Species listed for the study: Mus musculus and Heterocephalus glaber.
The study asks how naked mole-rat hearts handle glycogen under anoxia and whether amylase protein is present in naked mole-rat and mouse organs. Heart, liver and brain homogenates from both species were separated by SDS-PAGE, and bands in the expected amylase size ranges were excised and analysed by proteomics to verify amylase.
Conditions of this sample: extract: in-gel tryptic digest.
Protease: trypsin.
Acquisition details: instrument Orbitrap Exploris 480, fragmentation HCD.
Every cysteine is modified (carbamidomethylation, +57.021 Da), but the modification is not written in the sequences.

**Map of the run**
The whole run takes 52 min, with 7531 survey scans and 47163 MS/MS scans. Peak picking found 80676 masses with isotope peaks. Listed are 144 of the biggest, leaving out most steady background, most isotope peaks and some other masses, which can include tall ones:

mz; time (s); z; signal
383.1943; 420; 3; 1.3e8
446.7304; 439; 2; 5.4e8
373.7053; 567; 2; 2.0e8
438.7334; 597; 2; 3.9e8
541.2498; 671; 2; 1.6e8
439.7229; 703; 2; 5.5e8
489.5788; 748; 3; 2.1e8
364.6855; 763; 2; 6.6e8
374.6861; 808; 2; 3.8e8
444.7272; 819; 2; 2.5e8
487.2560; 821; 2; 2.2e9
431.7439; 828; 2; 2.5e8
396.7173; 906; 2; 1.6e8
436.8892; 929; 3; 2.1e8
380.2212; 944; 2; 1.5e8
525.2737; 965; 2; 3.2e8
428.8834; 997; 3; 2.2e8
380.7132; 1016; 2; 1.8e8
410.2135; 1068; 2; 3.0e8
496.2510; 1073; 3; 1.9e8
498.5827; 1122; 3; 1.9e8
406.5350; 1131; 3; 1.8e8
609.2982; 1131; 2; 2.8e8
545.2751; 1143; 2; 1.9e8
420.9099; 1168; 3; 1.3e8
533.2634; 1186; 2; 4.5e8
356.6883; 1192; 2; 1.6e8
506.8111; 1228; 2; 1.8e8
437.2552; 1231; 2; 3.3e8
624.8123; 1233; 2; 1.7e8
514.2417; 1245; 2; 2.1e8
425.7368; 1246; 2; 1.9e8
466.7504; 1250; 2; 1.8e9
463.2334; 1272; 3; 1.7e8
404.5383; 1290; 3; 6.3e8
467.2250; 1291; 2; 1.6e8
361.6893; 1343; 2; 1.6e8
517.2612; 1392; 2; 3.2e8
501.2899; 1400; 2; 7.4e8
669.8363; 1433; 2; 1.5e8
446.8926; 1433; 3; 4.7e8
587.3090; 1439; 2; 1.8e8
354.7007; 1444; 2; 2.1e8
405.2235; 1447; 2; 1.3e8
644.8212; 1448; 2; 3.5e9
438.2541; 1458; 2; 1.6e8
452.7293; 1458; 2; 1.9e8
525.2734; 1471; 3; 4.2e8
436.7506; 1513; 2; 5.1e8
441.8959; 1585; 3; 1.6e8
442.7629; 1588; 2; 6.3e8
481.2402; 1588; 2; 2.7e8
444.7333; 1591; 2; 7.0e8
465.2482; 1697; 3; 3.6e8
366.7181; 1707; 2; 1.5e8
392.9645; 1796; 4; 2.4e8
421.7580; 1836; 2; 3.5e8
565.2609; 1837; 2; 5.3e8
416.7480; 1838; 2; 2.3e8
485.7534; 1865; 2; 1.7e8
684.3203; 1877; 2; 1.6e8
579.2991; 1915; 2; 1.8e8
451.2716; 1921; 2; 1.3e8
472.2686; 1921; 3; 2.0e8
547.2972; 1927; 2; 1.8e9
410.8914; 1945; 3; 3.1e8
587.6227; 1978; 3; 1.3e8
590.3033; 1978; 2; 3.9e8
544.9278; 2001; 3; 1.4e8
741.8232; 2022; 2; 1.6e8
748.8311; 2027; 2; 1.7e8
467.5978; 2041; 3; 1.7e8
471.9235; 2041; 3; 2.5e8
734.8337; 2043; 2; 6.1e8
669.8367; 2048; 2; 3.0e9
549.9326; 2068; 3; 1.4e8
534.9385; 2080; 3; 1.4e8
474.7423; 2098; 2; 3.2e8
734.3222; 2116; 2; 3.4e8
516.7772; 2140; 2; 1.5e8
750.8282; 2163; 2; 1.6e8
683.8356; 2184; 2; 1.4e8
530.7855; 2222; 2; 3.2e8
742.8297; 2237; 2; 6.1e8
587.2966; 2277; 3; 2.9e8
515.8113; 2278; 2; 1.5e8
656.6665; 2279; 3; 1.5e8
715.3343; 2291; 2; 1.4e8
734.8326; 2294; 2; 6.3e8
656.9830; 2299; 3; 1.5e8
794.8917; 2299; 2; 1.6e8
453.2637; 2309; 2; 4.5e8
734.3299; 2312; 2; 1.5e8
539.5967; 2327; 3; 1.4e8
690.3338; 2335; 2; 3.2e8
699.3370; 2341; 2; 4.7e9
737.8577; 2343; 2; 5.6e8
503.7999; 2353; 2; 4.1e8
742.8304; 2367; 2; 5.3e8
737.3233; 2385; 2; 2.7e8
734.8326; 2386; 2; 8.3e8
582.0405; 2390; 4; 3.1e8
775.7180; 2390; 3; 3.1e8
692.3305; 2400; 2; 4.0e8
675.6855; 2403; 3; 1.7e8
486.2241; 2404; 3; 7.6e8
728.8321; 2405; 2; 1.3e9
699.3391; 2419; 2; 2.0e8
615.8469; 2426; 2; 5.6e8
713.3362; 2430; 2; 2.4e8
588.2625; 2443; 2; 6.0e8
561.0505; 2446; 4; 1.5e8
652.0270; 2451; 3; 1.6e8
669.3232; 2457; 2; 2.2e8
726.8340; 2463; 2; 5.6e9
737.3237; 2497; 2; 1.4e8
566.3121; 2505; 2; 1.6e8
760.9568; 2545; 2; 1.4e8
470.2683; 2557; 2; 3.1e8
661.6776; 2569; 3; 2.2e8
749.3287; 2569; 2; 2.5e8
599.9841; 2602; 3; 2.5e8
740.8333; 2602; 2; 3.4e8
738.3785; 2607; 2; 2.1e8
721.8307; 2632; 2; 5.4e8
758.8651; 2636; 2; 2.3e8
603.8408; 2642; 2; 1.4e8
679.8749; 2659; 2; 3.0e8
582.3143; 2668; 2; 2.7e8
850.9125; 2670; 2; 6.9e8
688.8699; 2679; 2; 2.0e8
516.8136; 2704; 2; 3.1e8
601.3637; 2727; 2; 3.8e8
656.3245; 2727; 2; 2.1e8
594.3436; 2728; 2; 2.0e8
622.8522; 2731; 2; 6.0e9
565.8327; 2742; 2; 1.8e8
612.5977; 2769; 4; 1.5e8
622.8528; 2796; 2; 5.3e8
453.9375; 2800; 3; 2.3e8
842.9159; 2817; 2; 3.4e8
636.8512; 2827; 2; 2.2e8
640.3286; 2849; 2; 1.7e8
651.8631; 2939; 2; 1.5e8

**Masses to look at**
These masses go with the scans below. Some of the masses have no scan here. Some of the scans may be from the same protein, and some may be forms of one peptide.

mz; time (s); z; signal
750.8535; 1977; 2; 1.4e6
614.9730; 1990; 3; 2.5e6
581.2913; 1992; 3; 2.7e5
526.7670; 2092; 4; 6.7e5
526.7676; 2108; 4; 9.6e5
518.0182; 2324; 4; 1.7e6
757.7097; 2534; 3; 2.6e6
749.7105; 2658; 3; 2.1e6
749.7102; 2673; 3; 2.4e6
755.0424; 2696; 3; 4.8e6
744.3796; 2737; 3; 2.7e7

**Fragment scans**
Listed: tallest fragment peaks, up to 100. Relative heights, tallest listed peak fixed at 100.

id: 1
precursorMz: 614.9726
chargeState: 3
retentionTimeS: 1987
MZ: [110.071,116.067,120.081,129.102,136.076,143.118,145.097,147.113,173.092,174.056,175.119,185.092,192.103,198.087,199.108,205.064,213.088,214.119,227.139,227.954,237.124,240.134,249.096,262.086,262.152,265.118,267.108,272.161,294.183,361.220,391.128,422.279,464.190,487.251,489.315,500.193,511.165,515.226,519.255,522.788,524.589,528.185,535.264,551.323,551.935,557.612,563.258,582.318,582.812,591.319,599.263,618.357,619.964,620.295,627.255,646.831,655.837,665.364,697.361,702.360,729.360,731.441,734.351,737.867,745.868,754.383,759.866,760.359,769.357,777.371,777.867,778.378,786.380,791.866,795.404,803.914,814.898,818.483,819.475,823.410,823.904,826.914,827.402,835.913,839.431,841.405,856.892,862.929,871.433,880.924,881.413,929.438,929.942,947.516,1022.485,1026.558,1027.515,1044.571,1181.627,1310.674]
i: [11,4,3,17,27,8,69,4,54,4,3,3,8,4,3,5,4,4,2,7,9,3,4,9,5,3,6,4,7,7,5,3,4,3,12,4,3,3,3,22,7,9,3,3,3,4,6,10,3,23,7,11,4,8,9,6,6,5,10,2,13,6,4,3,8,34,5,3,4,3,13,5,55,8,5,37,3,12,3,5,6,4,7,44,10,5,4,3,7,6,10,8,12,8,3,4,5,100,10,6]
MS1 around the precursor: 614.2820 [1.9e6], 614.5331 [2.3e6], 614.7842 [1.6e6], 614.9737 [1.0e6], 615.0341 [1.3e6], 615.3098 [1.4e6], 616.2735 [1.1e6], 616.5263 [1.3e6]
Suggested sequence: TAVNM(+15.99)EHPESLEKVSR
Confidence: 0.99
Protein: Glutathione S-transferase kappa (Gstk1, G5C2L7, Heterocephalus glaber)
Interpreted peaks: 110.071 [H immonium], 145.097 [a2], 173.092 [b2], 175.119 [y1], 214.119 [int VN], 262.086 [int NM(+15.99)], 262.152 [y2], 267.108 [int EH], 272.161 [b3], 361.220 [y3], 391.128 [int NM(+15.99)E], 489.315 [y4], 515.226 [b5-H2O], 522.788 [y9++], 524.589 [y13+++], 528.185 [int NM(+15.99)EH], 557.612 [y14+++], 582.318 [y10-H2O++], 591.319 [y10++], 618.357 [y5], 646.831 [y11-H2O++], 655.837 [y11++], 697.361 [y12-CH4SO++], 729.360 [y12++], 731.441 [y6], 754.383 [y13-CH4SO++], 777.371 [y13-H2O++], 777.867 [y13-NH3++], 786.380 [y13++], 803.914 [y14-CH4SO++], 826.914 [y14-H2O++], 827.402 [y14-NH3++], 835.913 [y14++], 839.431 [y15-CH4SO++], 871.433 [y15++], 947.516 [y8], 1026.558 [y9-H2O], 1044.571 [y9], 1181.627 [y10], 1310.674 [y11]

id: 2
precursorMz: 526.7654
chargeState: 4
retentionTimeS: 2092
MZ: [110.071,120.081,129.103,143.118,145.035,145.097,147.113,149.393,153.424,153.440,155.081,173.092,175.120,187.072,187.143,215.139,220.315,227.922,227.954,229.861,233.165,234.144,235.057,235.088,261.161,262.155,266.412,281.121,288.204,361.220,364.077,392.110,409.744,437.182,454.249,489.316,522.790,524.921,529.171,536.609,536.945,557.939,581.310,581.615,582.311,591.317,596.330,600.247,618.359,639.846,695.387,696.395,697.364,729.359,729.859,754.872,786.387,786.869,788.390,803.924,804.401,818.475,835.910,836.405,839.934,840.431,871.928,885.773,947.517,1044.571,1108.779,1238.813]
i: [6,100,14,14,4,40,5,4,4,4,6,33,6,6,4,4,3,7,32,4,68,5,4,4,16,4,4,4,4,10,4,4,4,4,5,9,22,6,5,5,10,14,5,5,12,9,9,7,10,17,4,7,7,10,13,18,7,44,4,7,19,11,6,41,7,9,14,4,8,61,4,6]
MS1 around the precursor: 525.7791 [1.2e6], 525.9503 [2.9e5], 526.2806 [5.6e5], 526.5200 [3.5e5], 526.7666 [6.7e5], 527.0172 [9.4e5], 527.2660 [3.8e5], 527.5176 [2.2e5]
Compared with scan 1, the neutral mass is about 261.14 Da heavier. Shared peaks include scan 1's y3, y4, y5, y8, y9, y9++, y10++ and y12++.
Suggested sequence: FLTAVN(+0.98)M(+15.99)EHPESLEKVSR
Confidence: 0.98
Protein: Glutathione S-transferase kappa (Gstk1, G5C2L7, Heterocephalus glaber)
Interpreted peaks: 110.071 [H immonium], 120.081 [F immonium], 145.097 [int TA-CO], 155.081 [int TA-H2O], 173.092 [int TA], 175.120 [y1], 187.143 [int LT-CO], 215.139 [int LT], 233.165 [a2], 261.161 [b2], 262.155 [y2], 361.220 [y3], 409.744 [y7++], 489.316 [y4], 522.790 [y9++], 524.921 [y13+++], 529.171 [int N(+0.98)M(+15.99)EH], 557.939 [y14+++], 581.615 [y15+++], 582.311 [y10-H2O++], 591.317 [y10++], 618.359 [y5], 697.364 [y12-CH4SO++], 729.359 [y12++], 729.859 [y12++ isotope], 754.872 [y13-CH4SO++], 786.869 [y13++], 818.475 [y7], 836.405 [y14++], 871.928 [y15++], 947.517 [y8], 1044.571 [y9]

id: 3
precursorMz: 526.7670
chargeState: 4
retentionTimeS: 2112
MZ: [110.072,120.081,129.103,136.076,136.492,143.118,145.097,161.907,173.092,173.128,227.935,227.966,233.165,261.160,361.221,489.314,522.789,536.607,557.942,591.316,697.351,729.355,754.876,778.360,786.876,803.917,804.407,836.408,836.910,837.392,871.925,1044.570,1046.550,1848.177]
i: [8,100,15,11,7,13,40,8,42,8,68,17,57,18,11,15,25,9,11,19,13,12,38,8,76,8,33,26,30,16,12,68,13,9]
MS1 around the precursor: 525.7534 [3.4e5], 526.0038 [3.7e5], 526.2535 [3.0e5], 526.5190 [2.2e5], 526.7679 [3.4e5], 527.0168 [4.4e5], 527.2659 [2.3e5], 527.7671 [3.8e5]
Same precursor as scan 2 and at about the same time. Recurring here: scan 2's y9, y9++, y10++, y12++, y13++, y14++, y14+++ and y15++.
Suggested sequence: FLTAVN(+0.98)M(+15.99)EHPESLEKVSR
Confidence: 0.98
Protein: Glutathione S-transferase kappa (Gstk1, G5C2L7, Heterocephalus glaber)
Interpreted peaks: 110.072 [H immonium], 120.081 [F immonium], 145.097 [int TA-CO], 173.092 [int TA], 233.165 [a2], 261.160 [b2], 361.221 [y3], 489.314 [y4], 522.789 [y9++], 557.942 [y14+++], 591.316 [y10++], 729.355 [y12++], 754.876 [y13-CH4SO++], 778.360 [y13-NH3++], 786.876 [y13++], 804.407 [y14-CH4SO++], 836.408 [y14++], 836.910 [y14++ isotope], 871.925 [y15++], 1044.570 [y9]

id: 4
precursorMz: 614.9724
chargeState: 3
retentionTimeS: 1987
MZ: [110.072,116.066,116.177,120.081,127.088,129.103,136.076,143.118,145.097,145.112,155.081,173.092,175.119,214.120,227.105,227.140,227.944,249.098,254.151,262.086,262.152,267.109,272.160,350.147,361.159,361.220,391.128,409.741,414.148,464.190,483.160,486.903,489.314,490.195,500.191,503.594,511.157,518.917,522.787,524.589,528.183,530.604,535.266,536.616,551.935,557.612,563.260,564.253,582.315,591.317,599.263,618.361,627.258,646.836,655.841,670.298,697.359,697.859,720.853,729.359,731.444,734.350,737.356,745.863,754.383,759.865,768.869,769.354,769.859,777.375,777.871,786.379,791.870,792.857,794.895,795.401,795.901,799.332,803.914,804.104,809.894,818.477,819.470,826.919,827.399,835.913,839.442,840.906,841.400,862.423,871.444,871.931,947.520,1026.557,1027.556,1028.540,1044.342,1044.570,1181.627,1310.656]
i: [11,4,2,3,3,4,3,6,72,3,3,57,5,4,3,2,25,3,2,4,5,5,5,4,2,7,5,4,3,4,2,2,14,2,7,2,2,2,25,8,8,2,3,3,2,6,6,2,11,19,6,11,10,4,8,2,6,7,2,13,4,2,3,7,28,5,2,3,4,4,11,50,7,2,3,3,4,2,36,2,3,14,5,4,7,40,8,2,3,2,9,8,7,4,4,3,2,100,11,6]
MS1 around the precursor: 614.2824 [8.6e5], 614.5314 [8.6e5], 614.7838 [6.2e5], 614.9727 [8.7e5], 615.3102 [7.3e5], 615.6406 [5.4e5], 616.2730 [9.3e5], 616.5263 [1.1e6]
Same precursor as scan 1 and at about the same time. Shared peaks include that scan's y11, y11++, y12++, y13++, y13+++, y14++, y14+++ and y15++.
Suggested sequence: TAVNM(+15.99)EHPESLEKVSR
Confidence: 0.99
Protein: Glutathione S-transferase kappa (Gstk1, G5C2L7, Heterocephalus glaber)
Interpreted peaks: 110.072 [H immonium], 145.097 [a2], 155.081 [b2-H2O], 173.092 [b2], 175.119 [y1], 214.120 [int VN], 227.105 [int PE], 249.098 [int EH-H2O], 254.151 [b3-H2O], 262.086 [int NM(+15.99)], 262.152 [y2], 267.109 [int EH], 272.160 [b3], 361.220 [y3], 391.128 [int NM(+15.99)E], 409.741 [y7++], 414.148 [int M(+15.99)EH], 489.314 [y4], 490.195 [int VNM(+15.99)E], 522.787 [y9++], 524.589 [y13+++], 557.612 [y14+++], 582.315 [y10-H2O++], 591.317 [y10++], 618.361 [y5], 646.836 [y11-H2O++], 655.841 [y11++], 697.359 [y12-CH4SO++], 697.859 [y12-CH4SO++ isotope], 720.853 [y12-NH3++], 729.359 [y12++], 731.444 [y6], 754.383 [y13-CH4SO++], 777.375 [y13-H2O++], 777.871 [y13-NH3++], 786.379 [y13++], 799.332 [b7], 803.914 [y14-CH4SO++], 818.477 [y7], 826.919 [y14-H2O++], 827.399 [y14-NH3++], 835.913 [y14++], 862.423 [y15-H2O++], 871.444 [y15++], 947.520 [y8], 1026.557 [y9-H2O], 1027.556 [y9-NH3], 1044.570 [y9], 1181.627 [y10], 1310.656 [y11]

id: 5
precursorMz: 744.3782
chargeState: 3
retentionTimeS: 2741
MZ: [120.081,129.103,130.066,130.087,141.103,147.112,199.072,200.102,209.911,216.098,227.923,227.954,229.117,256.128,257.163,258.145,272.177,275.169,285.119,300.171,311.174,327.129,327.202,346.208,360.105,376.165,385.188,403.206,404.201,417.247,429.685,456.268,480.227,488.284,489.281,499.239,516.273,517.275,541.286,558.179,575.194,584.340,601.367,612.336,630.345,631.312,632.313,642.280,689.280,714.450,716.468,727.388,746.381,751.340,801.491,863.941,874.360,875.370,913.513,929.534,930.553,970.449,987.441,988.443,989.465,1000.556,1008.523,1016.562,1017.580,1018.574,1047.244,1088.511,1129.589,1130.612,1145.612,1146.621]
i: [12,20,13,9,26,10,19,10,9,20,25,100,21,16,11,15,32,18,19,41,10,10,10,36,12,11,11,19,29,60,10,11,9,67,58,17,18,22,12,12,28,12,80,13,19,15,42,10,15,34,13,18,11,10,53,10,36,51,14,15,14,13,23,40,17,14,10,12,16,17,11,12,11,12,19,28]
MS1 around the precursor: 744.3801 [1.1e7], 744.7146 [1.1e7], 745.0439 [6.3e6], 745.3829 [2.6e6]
Suggested sequence: IWSQDEDIVESQSILAAAQK
Confidence: 0.99
Protein: Glutathione S-transferase kappa (Gstk1, G5C2L7, Heterocephalus glaber)
Interpreted peaks: 129.103 [y1-H2O], 130.087 [y1-NH3], 147.112 [y1], 257.163 [y2-H2O], 258.145 [y2-NH3], 272.177 [a2], 275.169 [y2], 300.171 [b2], 327.202 [int LAAA], 346.208 [y3], 360.105 [int DED], 417.247 [y4], 456.268 [y9-H2O++], 488.284 [y5], 584.340 [y6-NH3], 601.367 [y6], 714.450 [y7], 801.491 [y8], 874.360 [b7], 929.534 [y9], 987.441 [b8], 1016.562 [y10], 1145.612 [y11]

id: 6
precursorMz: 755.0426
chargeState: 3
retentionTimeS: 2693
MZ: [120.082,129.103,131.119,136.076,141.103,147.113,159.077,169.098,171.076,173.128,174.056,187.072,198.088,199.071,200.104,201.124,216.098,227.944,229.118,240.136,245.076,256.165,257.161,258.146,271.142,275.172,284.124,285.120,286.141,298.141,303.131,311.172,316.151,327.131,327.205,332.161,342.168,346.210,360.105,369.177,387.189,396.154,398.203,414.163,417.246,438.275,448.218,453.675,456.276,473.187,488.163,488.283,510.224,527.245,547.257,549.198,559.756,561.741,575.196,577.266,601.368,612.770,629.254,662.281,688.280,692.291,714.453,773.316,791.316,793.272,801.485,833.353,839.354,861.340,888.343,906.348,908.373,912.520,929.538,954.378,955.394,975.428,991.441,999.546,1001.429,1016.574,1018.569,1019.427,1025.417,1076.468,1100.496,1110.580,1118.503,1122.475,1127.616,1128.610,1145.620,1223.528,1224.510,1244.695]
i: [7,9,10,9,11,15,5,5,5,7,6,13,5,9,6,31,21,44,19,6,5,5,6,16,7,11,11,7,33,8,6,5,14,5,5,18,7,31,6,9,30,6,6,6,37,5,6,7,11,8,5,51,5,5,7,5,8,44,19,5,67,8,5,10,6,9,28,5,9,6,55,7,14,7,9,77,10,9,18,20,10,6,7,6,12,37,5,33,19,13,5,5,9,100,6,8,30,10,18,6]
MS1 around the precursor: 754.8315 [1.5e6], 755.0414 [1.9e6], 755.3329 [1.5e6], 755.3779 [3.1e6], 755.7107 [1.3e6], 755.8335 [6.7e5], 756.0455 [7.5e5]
Against scan 5, this peptide measures about 31.99 Da heavier. The peaks in common include that scan's y4, y5, y6, y7, y8, y9, y10 and y11. Moved by the same mass: scan 5's b2 to 332.161, b7 to 906.348, b8 to 1019.427.
Suggested sequence: IW(+31.99)SQDEDIVESQSILAAAQK
Confidence: 0.90
Protein: Glutathione S-transferase kappa (Gstk1, G5C2L7, Heterocephalus glaber)
Interpreted peaks: 129.103 [y1-H2O], 147.113 [y1], 173.128 [int SI-CO], 198.088 [int SQ-H2O], 200.104 [int AQ], 201.124 [int SI], 216.098 [int SQ], 229.118 [int DI], 245.076 [int DE], 256.165 [int LAA], 257.161 [y2-H2O], 258.146 [y2-NH3], 271.142 [int AAQ], 275.172 [y2], 285.120 [int SQS-H2O], 298.141 [int VES-H2O], 303.131 [int SQS], 316.151 [int VES], 327.205 [int LAAA], 332.161 [b2], 346.210 [y3], 360.105 [int DED], 417.246 [y4], 473.187 [int DEDI], 488.163 [int QDED], 488.283 [y5], 547.257 [b4], 549.198 [int W(+31.99)SQD], 601.368 [y6], 662.281 [b5], 714.453 [y7], 773.316 [b6-H2O], 791.316 [b6], 801.485 [y8], 888.343 [b7-H2O], 906.348 [b7], 912.520 [y9-NH3], 929.538 [y9], 991.441 [a8], 999.546 [y10-NH3], 1001.429 [b8-H2O], 1016.574 [y10], 1019.427 [b8], 1100.496 [b9-H2O], 1118.503 [b9], 1127.616 [y11-H2O], 1128.610 [y11-H2O isotope], 1145.620 [y11], 1244.695 [y12]

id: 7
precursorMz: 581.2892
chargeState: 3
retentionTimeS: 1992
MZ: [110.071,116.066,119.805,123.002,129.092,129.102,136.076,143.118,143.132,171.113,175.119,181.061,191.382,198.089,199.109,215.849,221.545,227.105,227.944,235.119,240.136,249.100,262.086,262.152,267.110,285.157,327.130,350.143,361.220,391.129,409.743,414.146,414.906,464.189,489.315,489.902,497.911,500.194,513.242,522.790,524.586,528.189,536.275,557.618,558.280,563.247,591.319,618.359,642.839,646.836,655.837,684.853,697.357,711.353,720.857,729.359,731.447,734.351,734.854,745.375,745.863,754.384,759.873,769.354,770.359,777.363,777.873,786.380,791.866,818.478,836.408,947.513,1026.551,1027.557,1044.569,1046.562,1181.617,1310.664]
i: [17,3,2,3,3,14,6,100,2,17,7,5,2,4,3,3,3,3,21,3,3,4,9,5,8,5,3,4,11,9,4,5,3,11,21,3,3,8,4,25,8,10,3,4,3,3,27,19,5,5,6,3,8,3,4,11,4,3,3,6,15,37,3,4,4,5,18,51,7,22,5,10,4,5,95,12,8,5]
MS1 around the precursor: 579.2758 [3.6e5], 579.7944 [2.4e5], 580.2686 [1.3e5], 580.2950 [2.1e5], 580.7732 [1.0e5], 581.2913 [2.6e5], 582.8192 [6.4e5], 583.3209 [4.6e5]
Against scan 4, this peptide measures about 101.05 Da lighter. Shared peaks include that scan's y9, y9++, y10++, y11, y11++, y12++, y13++ and y13+++. Shifted by that mass: scan 4's b3 to 171.113 (b2 here).
Suggested sequence: AVNM(+15.99)EHPESLEKVSR
Confidence: 0.99
Protein: Glutathione S-transferase kappa (Gstk1, G5C2L7, Heterocephalus glaber)
Interpreted peaks: 110.071 [H immonium], 143.118 [a2], 171.113 [b2], 175.119 [y1], 199.109 [int PE-CO], 227.105 [int PE], 235.119 [int HP], 249.100 [int EH-H2O], 262.086 [int NM(+15.99)], 262.152 [y2], 267.110 [int EH], 285.157 [b3], 361.220 [y3], 391.129 [int NM(+15.99)E], 409.743 [y7++], 414.146 [int M(+15.99)EH], 489.315 [y4], 522.790 [y9++], 524.586 [y13+++], 528.189 [int NM(+15.99)EH], 591.319 [y10++], 618.359 [y5], 646.836 [y11-H2O++], 655.837 [y11++], 697.357 [y12-CH4SO++], 729.359 [y12++], 731.447 [y6], 754.384 [y13-CH4SO++], 777.873 [y13-NH3++], 786.380 [y13++], 818.478 [y7], 947.513 [y8], 1026.551 [y9-H2O], 1044.569 [y9], 1310.664 [y11]

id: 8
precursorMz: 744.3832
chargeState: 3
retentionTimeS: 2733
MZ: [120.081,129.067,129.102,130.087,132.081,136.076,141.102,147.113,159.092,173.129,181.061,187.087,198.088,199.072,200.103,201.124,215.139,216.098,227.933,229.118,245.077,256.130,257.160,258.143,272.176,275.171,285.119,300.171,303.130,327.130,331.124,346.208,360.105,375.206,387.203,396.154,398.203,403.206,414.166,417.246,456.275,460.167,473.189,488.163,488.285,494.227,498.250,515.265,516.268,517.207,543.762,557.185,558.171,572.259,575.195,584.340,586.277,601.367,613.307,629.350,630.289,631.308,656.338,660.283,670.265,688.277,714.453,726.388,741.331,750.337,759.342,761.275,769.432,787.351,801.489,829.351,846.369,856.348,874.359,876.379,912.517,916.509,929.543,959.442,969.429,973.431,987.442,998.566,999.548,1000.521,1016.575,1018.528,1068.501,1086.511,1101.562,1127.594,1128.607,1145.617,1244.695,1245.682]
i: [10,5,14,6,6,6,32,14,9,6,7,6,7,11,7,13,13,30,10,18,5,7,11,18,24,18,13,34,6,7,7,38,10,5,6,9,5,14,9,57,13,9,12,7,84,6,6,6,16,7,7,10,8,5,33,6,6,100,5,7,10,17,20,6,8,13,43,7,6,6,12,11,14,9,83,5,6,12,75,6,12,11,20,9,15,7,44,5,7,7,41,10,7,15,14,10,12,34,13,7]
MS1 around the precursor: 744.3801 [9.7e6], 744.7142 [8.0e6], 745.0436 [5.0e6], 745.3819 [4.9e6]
The same precursor as scan 5 and at about the same time. The peaks in common include that scan's y4, y5, y6, y7, y8, y9, y10 and y11.
Suggested sequence: IWSQDEDIVESQSILAAAQK
Confidence: 0.90
Protein: Glutathione S-transferase kappa (Gstk1, G5C2L7, Heterocephalus glaber)
Interpreted peaks: 129.102 [y1-H2O], 130.087 [y1-NH3], 147.113 [y1], 159.092 [W immonium], 173.129 [int SI-CO], 198.088 [int SQ-H2O], 200.103 [int AQ], 201.124 [int SI], 216.098 [int SQ], 229.118 [int DI], 245.077 [int DE], 257.160 [y2-H2O], 258.143 [y2-NH3], 272.176 [a2], 275.171 [y2], 285.119 [int SQS-H2O], 300.171 [b2], 303.130 [int SQS], 331.124 [int SQD], 346.208 [y3], 360.105 [int DED], 387.203 [b3], 417.246 [y4], 456.275 [y9-H2O++], 460.167 [int SQDE], 473.189 [int DEDI], 488.163 [int QDED], 488.285 [y5], 515.265 [b4], 517.207 [int WSQD], 584.340 [y6-NH3], 601.367 [y6], 630.289 [b5], 714.453 [y7], 801.489 [y8], 846.369 [a7], 856.348 [b7-H2O], 874.359 [b7], 912.517 [y9-NH3], 929.543 [y9], 959.442 [a8], 969.429 [b8-H2O], 987.442 [b8], 998.566 [y10-H2O], 999.548 [y10-NH3], 1016.575 [y10], 1068.501 [b9-H2O], 1086.511 [b9], 1145.617 [y11], 1244.695 [y12]

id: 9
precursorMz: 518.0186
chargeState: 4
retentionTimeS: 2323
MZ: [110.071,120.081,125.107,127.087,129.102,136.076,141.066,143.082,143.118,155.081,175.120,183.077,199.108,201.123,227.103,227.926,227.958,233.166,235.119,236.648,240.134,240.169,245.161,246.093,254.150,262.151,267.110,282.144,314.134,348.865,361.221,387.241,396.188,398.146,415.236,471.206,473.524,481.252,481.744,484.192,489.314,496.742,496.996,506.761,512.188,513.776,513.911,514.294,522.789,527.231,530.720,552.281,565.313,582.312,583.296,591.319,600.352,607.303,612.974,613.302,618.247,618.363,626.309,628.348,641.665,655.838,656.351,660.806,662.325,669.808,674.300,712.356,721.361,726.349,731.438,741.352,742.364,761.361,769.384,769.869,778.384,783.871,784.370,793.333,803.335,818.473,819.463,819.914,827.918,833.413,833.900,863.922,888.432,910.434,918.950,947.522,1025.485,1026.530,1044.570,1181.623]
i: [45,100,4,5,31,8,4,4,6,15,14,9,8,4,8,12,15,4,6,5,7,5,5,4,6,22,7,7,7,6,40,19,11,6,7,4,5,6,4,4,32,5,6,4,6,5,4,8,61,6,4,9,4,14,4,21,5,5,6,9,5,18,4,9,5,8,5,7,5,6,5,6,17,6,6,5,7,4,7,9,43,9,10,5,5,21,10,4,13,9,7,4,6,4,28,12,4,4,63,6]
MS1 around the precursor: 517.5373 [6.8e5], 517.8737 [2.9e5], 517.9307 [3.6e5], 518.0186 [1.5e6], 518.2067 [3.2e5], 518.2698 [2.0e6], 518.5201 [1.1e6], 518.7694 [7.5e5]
Relative to scan 2, this peptide measures about 34.99 Da lighter. The peaks in common include scan 2's y3, y4, y5, y7, y8, y9, y9++ and y10++.
Suggested sequence: FLT(-18.01)AVNMEHPESLEKVSR
Confidence: 0.85
Lower-ranked matches: anything else 0.15
Protein: Glutathione S-transferase kappa (Gstk1, G5C2L7, Heterocephalus glaber)
Interpreted peaks: 110.071 [H immonium], 120.081 [F immonium], 127.087 [int T(-18.01)A-CO], 155.081 [int T(-18.01)A], 175.120 [y1], 199.108 [int PE-CO], 201.123 [int SL], 227.103 [int PE], 233.166 [a2], 235.119 [int HP], 236.648 [y4-NH3++], 245.161 [y4++], 246.093 [int NM], 254.150 [int T(-18.01)AV], 262.151 [y2], 267.110 [int EH], 314.134 [int PES], 348.865 [y9+++], 361.221 [y3], 387.241 [a4], 415.236 [b4], 481.252 [y17++++], 489.314 [y4], 513.776 [y9-H2O++], 514.294 [b5], 522.789 [y9++], 552.281 [y14+++], 582.312 [y10-H2O++], 591.319 [y10++], 600.352 [y5-H2O], 618.363 [y5], 628.348 [b6], 655.838 [y11++], 660.806 [b12-H2O++], 669.808 [b12++], 712.356 [y12-H2O++], 721.361 [y12++], 726.349 [b13++], 731.438 [y6], 742.364 [b7-NH3], 769.384 [y13-H2O++], 769.869 [y13-NH3++], 778.384 [y13++], 818.473 [y7], 827.918 [y14++], 888.432 [b8], 947.522 [y8], 1025.485 [b9], 1044.570 [y9], 1181.623 [y10]

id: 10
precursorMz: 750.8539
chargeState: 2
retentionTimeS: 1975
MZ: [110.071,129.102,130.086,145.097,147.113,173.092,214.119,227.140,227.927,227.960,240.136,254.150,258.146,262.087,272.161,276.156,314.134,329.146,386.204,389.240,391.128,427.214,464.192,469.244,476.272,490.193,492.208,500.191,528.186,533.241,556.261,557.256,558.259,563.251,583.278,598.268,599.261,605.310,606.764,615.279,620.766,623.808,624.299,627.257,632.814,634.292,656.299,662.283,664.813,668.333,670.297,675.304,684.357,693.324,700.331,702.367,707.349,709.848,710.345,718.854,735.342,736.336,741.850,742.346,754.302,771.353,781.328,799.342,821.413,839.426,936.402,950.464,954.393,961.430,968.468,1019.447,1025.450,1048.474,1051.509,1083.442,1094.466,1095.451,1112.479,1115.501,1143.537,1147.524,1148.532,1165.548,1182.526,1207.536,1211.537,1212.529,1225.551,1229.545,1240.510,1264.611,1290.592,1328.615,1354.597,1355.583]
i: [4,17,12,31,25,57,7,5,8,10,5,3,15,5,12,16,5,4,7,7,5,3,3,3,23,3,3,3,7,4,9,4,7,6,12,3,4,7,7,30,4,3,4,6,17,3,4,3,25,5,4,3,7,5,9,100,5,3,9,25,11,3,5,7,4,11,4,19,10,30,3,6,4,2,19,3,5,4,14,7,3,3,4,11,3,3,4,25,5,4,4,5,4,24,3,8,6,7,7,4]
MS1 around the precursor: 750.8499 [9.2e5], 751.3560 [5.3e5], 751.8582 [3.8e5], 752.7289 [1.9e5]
Compared with scan 4, the neutral mass is about 342.20 Da lighter. Shared peaks include that scan's b2, b3 and b7. Moved by the same mass: scan 4's y4 to 147.113 (y1 here), y5 to 276.156 (y2 here), y6 to 389.240 (y3 here), y7 to 476.272 (y4 here), y8 to 605.310 (y5 here).
Suggested sequence: TAVNM(+15.99)EHPESLEK
Confidence: 0.99
Protein: Glutathione S-transferase kappa (Gstk1, G5C2L7, Heterocephalus glaber)
Interpreted peaks: 110.071 [H immonium], 129.102 [y1-H2O], 130.086 [y1-NH3], 145.097 [a2], 147.113 [y1], 173.092 [b2], 214.119 [int VN], 254.150 [b3-H2O], 258.146 [y2-H2O], 262.087 [int NM(+15.99)], 272.161 [b3], 276.156 [y2], 314.134 [int PES], 386.204 [b4], 389.240 [y3], 391.128 [int NM(+15.99)E], 469.244 [b5-CH4SO], 476.272 [y4], 528.186 [int NM(+15.99)EH], 533.241 [b5], 556.261 [int PESLE], 558.259 [y9++], 583.278 [y10-CH4SO++], 605.310 [y5], 606.764 [y10-NH3++], 615.279 [y10++], 632.814 [y11-CH4SO++], 634.292 [a6], 656.299 [y11-NH3++], 662.283 [b6], 664.813 [y11++], 668.333 [y12-CH4SO++], 684.357 [y6-H2O], 700.331 [y12++], 702.367 [y6], 718.854 [precursor-CH4SO++], 735.342 [b7-CH4SO], 741.850 [precursor-H2O++], 742.346 [precursor-NH3++], 781.328 [b7-H2O], 799.342 [b7], 821.413 [y7-H2O], 839.426 [y7], 950.464 [y8-H2O], 968.468 [y8], 1048.474 [b10-CH4SO], 1051.509 [y9-CH4SO], 1094.466 [b10-H2O], 1095.451 [b10-NH3], 1112.479 [b10], 1115.501 [y9], 1165.548 [y10-CH4SO], 1207.536 [b11-H2O], 1211.537 [y10-H2O], 1212.529 [y10-NH3], 1225.551 [b11], 1229.545 [y10], 1264.611 [y11-CH4SO], 1290.592 [b12-CH4SO], 1328.615 [y11], 1354.597 [b12]

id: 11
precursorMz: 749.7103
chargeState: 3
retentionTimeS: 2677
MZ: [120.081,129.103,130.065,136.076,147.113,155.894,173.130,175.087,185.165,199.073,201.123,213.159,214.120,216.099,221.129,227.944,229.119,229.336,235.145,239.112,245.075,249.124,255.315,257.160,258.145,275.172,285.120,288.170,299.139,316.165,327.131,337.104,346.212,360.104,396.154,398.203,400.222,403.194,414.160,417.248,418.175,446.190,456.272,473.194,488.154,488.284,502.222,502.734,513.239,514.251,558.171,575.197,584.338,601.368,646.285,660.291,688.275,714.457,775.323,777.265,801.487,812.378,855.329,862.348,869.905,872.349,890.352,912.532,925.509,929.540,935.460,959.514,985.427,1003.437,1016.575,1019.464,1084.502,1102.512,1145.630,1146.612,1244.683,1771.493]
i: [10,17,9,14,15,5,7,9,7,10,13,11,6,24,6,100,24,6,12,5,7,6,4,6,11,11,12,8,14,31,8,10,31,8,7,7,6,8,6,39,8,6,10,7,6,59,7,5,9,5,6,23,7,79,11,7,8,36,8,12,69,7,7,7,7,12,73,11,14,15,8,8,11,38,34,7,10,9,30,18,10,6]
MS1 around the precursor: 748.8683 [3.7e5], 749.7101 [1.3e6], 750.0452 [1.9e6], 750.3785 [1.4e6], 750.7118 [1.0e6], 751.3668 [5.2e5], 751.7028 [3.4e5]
Relative to scan 8, the neutral mass is about 15.98 Da heavier. The peaks in common include scan 8's y5, y6, y7, y8, y9, y10, y11 and y12. Shifted by that mass: that scan's b3 to 403.194, b5 to 646.285, b7 to 890.352, b8 to 1003.437, b9 to 1102.512.
Suggested sequence: IW(+15.99)SQDEDIVESQSILAAAQK
Confidence: 0.75
Lower-ranked matches: anything else 0.25
Protein: Glutathione S-transferase kappa (Gstk1, G5C2L7, Heterocephalus glaber), if the peptide is right
Interpreted peaks: 129.103 [y1-H2O], 147.113 [y1], 173.130 [int SI-CO], 185.165 [int IV-CO], 201.123 [int SI], 213.159 [int IV], 214.120 [int AAA], 216.099 [int SQ], 229.119 [int DI], 245.075 [int DE], 257.160 [y2-H2O], 258.145 [y2-NH3], 275.172 [y2], 288.170 [a2], 316.165 [b2], 346.212 [y3], 360.104 [int DED], 400.222 [y4-NH3], 403.194 [b3], 417.248 [y4], 418.175 [int W(+15.99)SQ], 456.272 [y9-H2O++], 488.284 [y5], 513.239 [b4-H2O], 584.338 [y6-NH3], 601.368 [y6], 646.285 [b5], 714.457 [y7], 775.323 [b6], 801.487 [y8], 872.349 [b7-H2O], 890.352 [b7], 912.532 [y9-NH3], 929.540 [y9], 985.427 [b8-H2O], 1003.437 [b8], 1016.575 [y10], 1084.502 [b9-H2O], 1102.512 [b9], 1145.630 [y11], 1244.683 [y12]

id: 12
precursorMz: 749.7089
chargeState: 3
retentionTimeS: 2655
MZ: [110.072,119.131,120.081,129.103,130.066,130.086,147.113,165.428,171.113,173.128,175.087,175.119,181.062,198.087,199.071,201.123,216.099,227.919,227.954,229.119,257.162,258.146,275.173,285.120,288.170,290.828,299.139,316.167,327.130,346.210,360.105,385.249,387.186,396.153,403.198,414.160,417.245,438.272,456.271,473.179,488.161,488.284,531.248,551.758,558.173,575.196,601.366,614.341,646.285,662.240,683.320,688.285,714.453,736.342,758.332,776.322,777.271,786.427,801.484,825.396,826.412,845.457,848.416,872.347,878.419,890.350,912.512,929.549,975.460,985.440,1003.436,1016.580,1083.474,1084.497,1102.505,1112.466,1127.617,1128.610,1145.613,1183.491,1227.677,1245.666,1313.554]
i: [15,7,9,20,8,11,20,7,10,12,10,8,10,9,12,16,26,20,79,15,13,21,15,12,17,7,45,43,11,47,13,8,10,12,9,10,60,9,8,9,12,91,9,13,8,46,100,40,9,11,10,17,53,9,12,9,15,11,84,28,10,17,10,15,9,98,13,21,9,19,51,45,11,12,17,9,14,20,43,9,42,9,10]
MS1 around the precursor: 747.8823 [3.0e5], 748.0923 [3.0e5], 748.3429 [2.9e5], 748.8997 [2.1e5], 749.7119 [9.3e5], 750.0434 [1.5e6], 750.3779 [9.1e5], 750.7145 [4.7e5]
Relative to scan 8, this peptide measures about 15.98 Da heavier. Shared peaks include scan 8's y4, y5, y6, y7, y8, y9, y10 and y11. Moved by the same mass: that scan's b4 to 531.248, b7 to 890.350, b8 to 1003.436, b9 to 1102.505.
Suggested sequence: IW(+15.99)SQDEDIVESQSILAAAQK
Confidence: 0.75
Lower-ranked matches: anything else 0.25
Protein: Glutathione S-transferase kappa (Gstk1, G5C2L7, Heterocephalus glaber), if the peptide is right
Interpreted peaks: 129.103 [y1-H2O], 130.086 [y1-NH3], 147.113 [y1], 173.128 [int SI-CO], 198.087 [int SQ-H2O], 201.123 [int SI], 216.099 [int SQ], 229.119 [int DI], 257.162 [y2-H2O], 258.146 [y2-NH3], 275.173 [y2], 288.170 [a2], 316.167 [b2], 346.210 [y3], 360.105 [int DED], 403.198 [b3], 417.245 [y4], 456.271 [y9-H2O++], 488.161 [int QDED], 488.284 [y5], 531.248 [b4], 601.366 [y6], 614.341 [y12-NH3++], 646.285 [b5], 714.453 [y7], 801.484 [y8], 872.347 [b7-H2O], 890.350 [b7], 912.512 [y9-NH3], 929.549 [y9], 985.440 [b8-H2O], 1003.436 [b8], 1016.580 [y10], 1084.497 [b9-H2O], 1102.505 [b9], 1127.617 [y11-H2O], 1128.610 [y11-NH3], 1145.613 [y11], 1227.677 [y12-NH3]

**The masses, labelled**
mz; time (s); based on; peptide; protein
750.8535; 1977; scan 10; TAVNM(+15.99)EHPESLEK; Gstk1
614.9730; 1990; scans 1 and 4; TAVNM(+15.99)EHPESLEKVSR; Gstk1
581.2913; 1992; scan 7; AVNM(+15.99)EHPESLEKVSR; Gstk1
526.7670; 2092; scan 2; FLTAVN(+0.98)M(+15.99)EHPESLEKVSR; Gstk1
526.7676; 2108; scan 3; FLTAVN(+0.98)M(+15.99)EHPESLEKVSR; Gstk1
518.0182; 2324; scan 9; FLT(-18.01)AVNMEHPESLEKVSR; Gstk1
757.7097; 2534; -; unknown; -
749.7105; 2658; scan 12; IW(+15.99)SQDEDIVESQSILAAAQK (uncertain); Gstk1, if the peptide is right
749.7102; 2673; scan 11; IW(+15.99)SQDEDIVESQSILAAAQK (uncertain); Gstk1, if the peptide is right
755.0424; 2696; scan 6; IW(+31.99)SQDEDIVESQSILAAAQK; Gstk1
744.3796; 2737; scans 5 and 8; IWSQDEDIVESQSILAAAQK; Gstk1

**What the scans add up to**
- Scans 1, 2, 3, 4, 5, 6, 7, 8, 9 and 10: 5 peptides of Glutathione S-transferase kappa (Gstk1, G5C2L7, Heterocephalus glaber). These scans cover residues 102-119 and 125-144 of its 226 residues. Scans 11 and 12 may belong here too.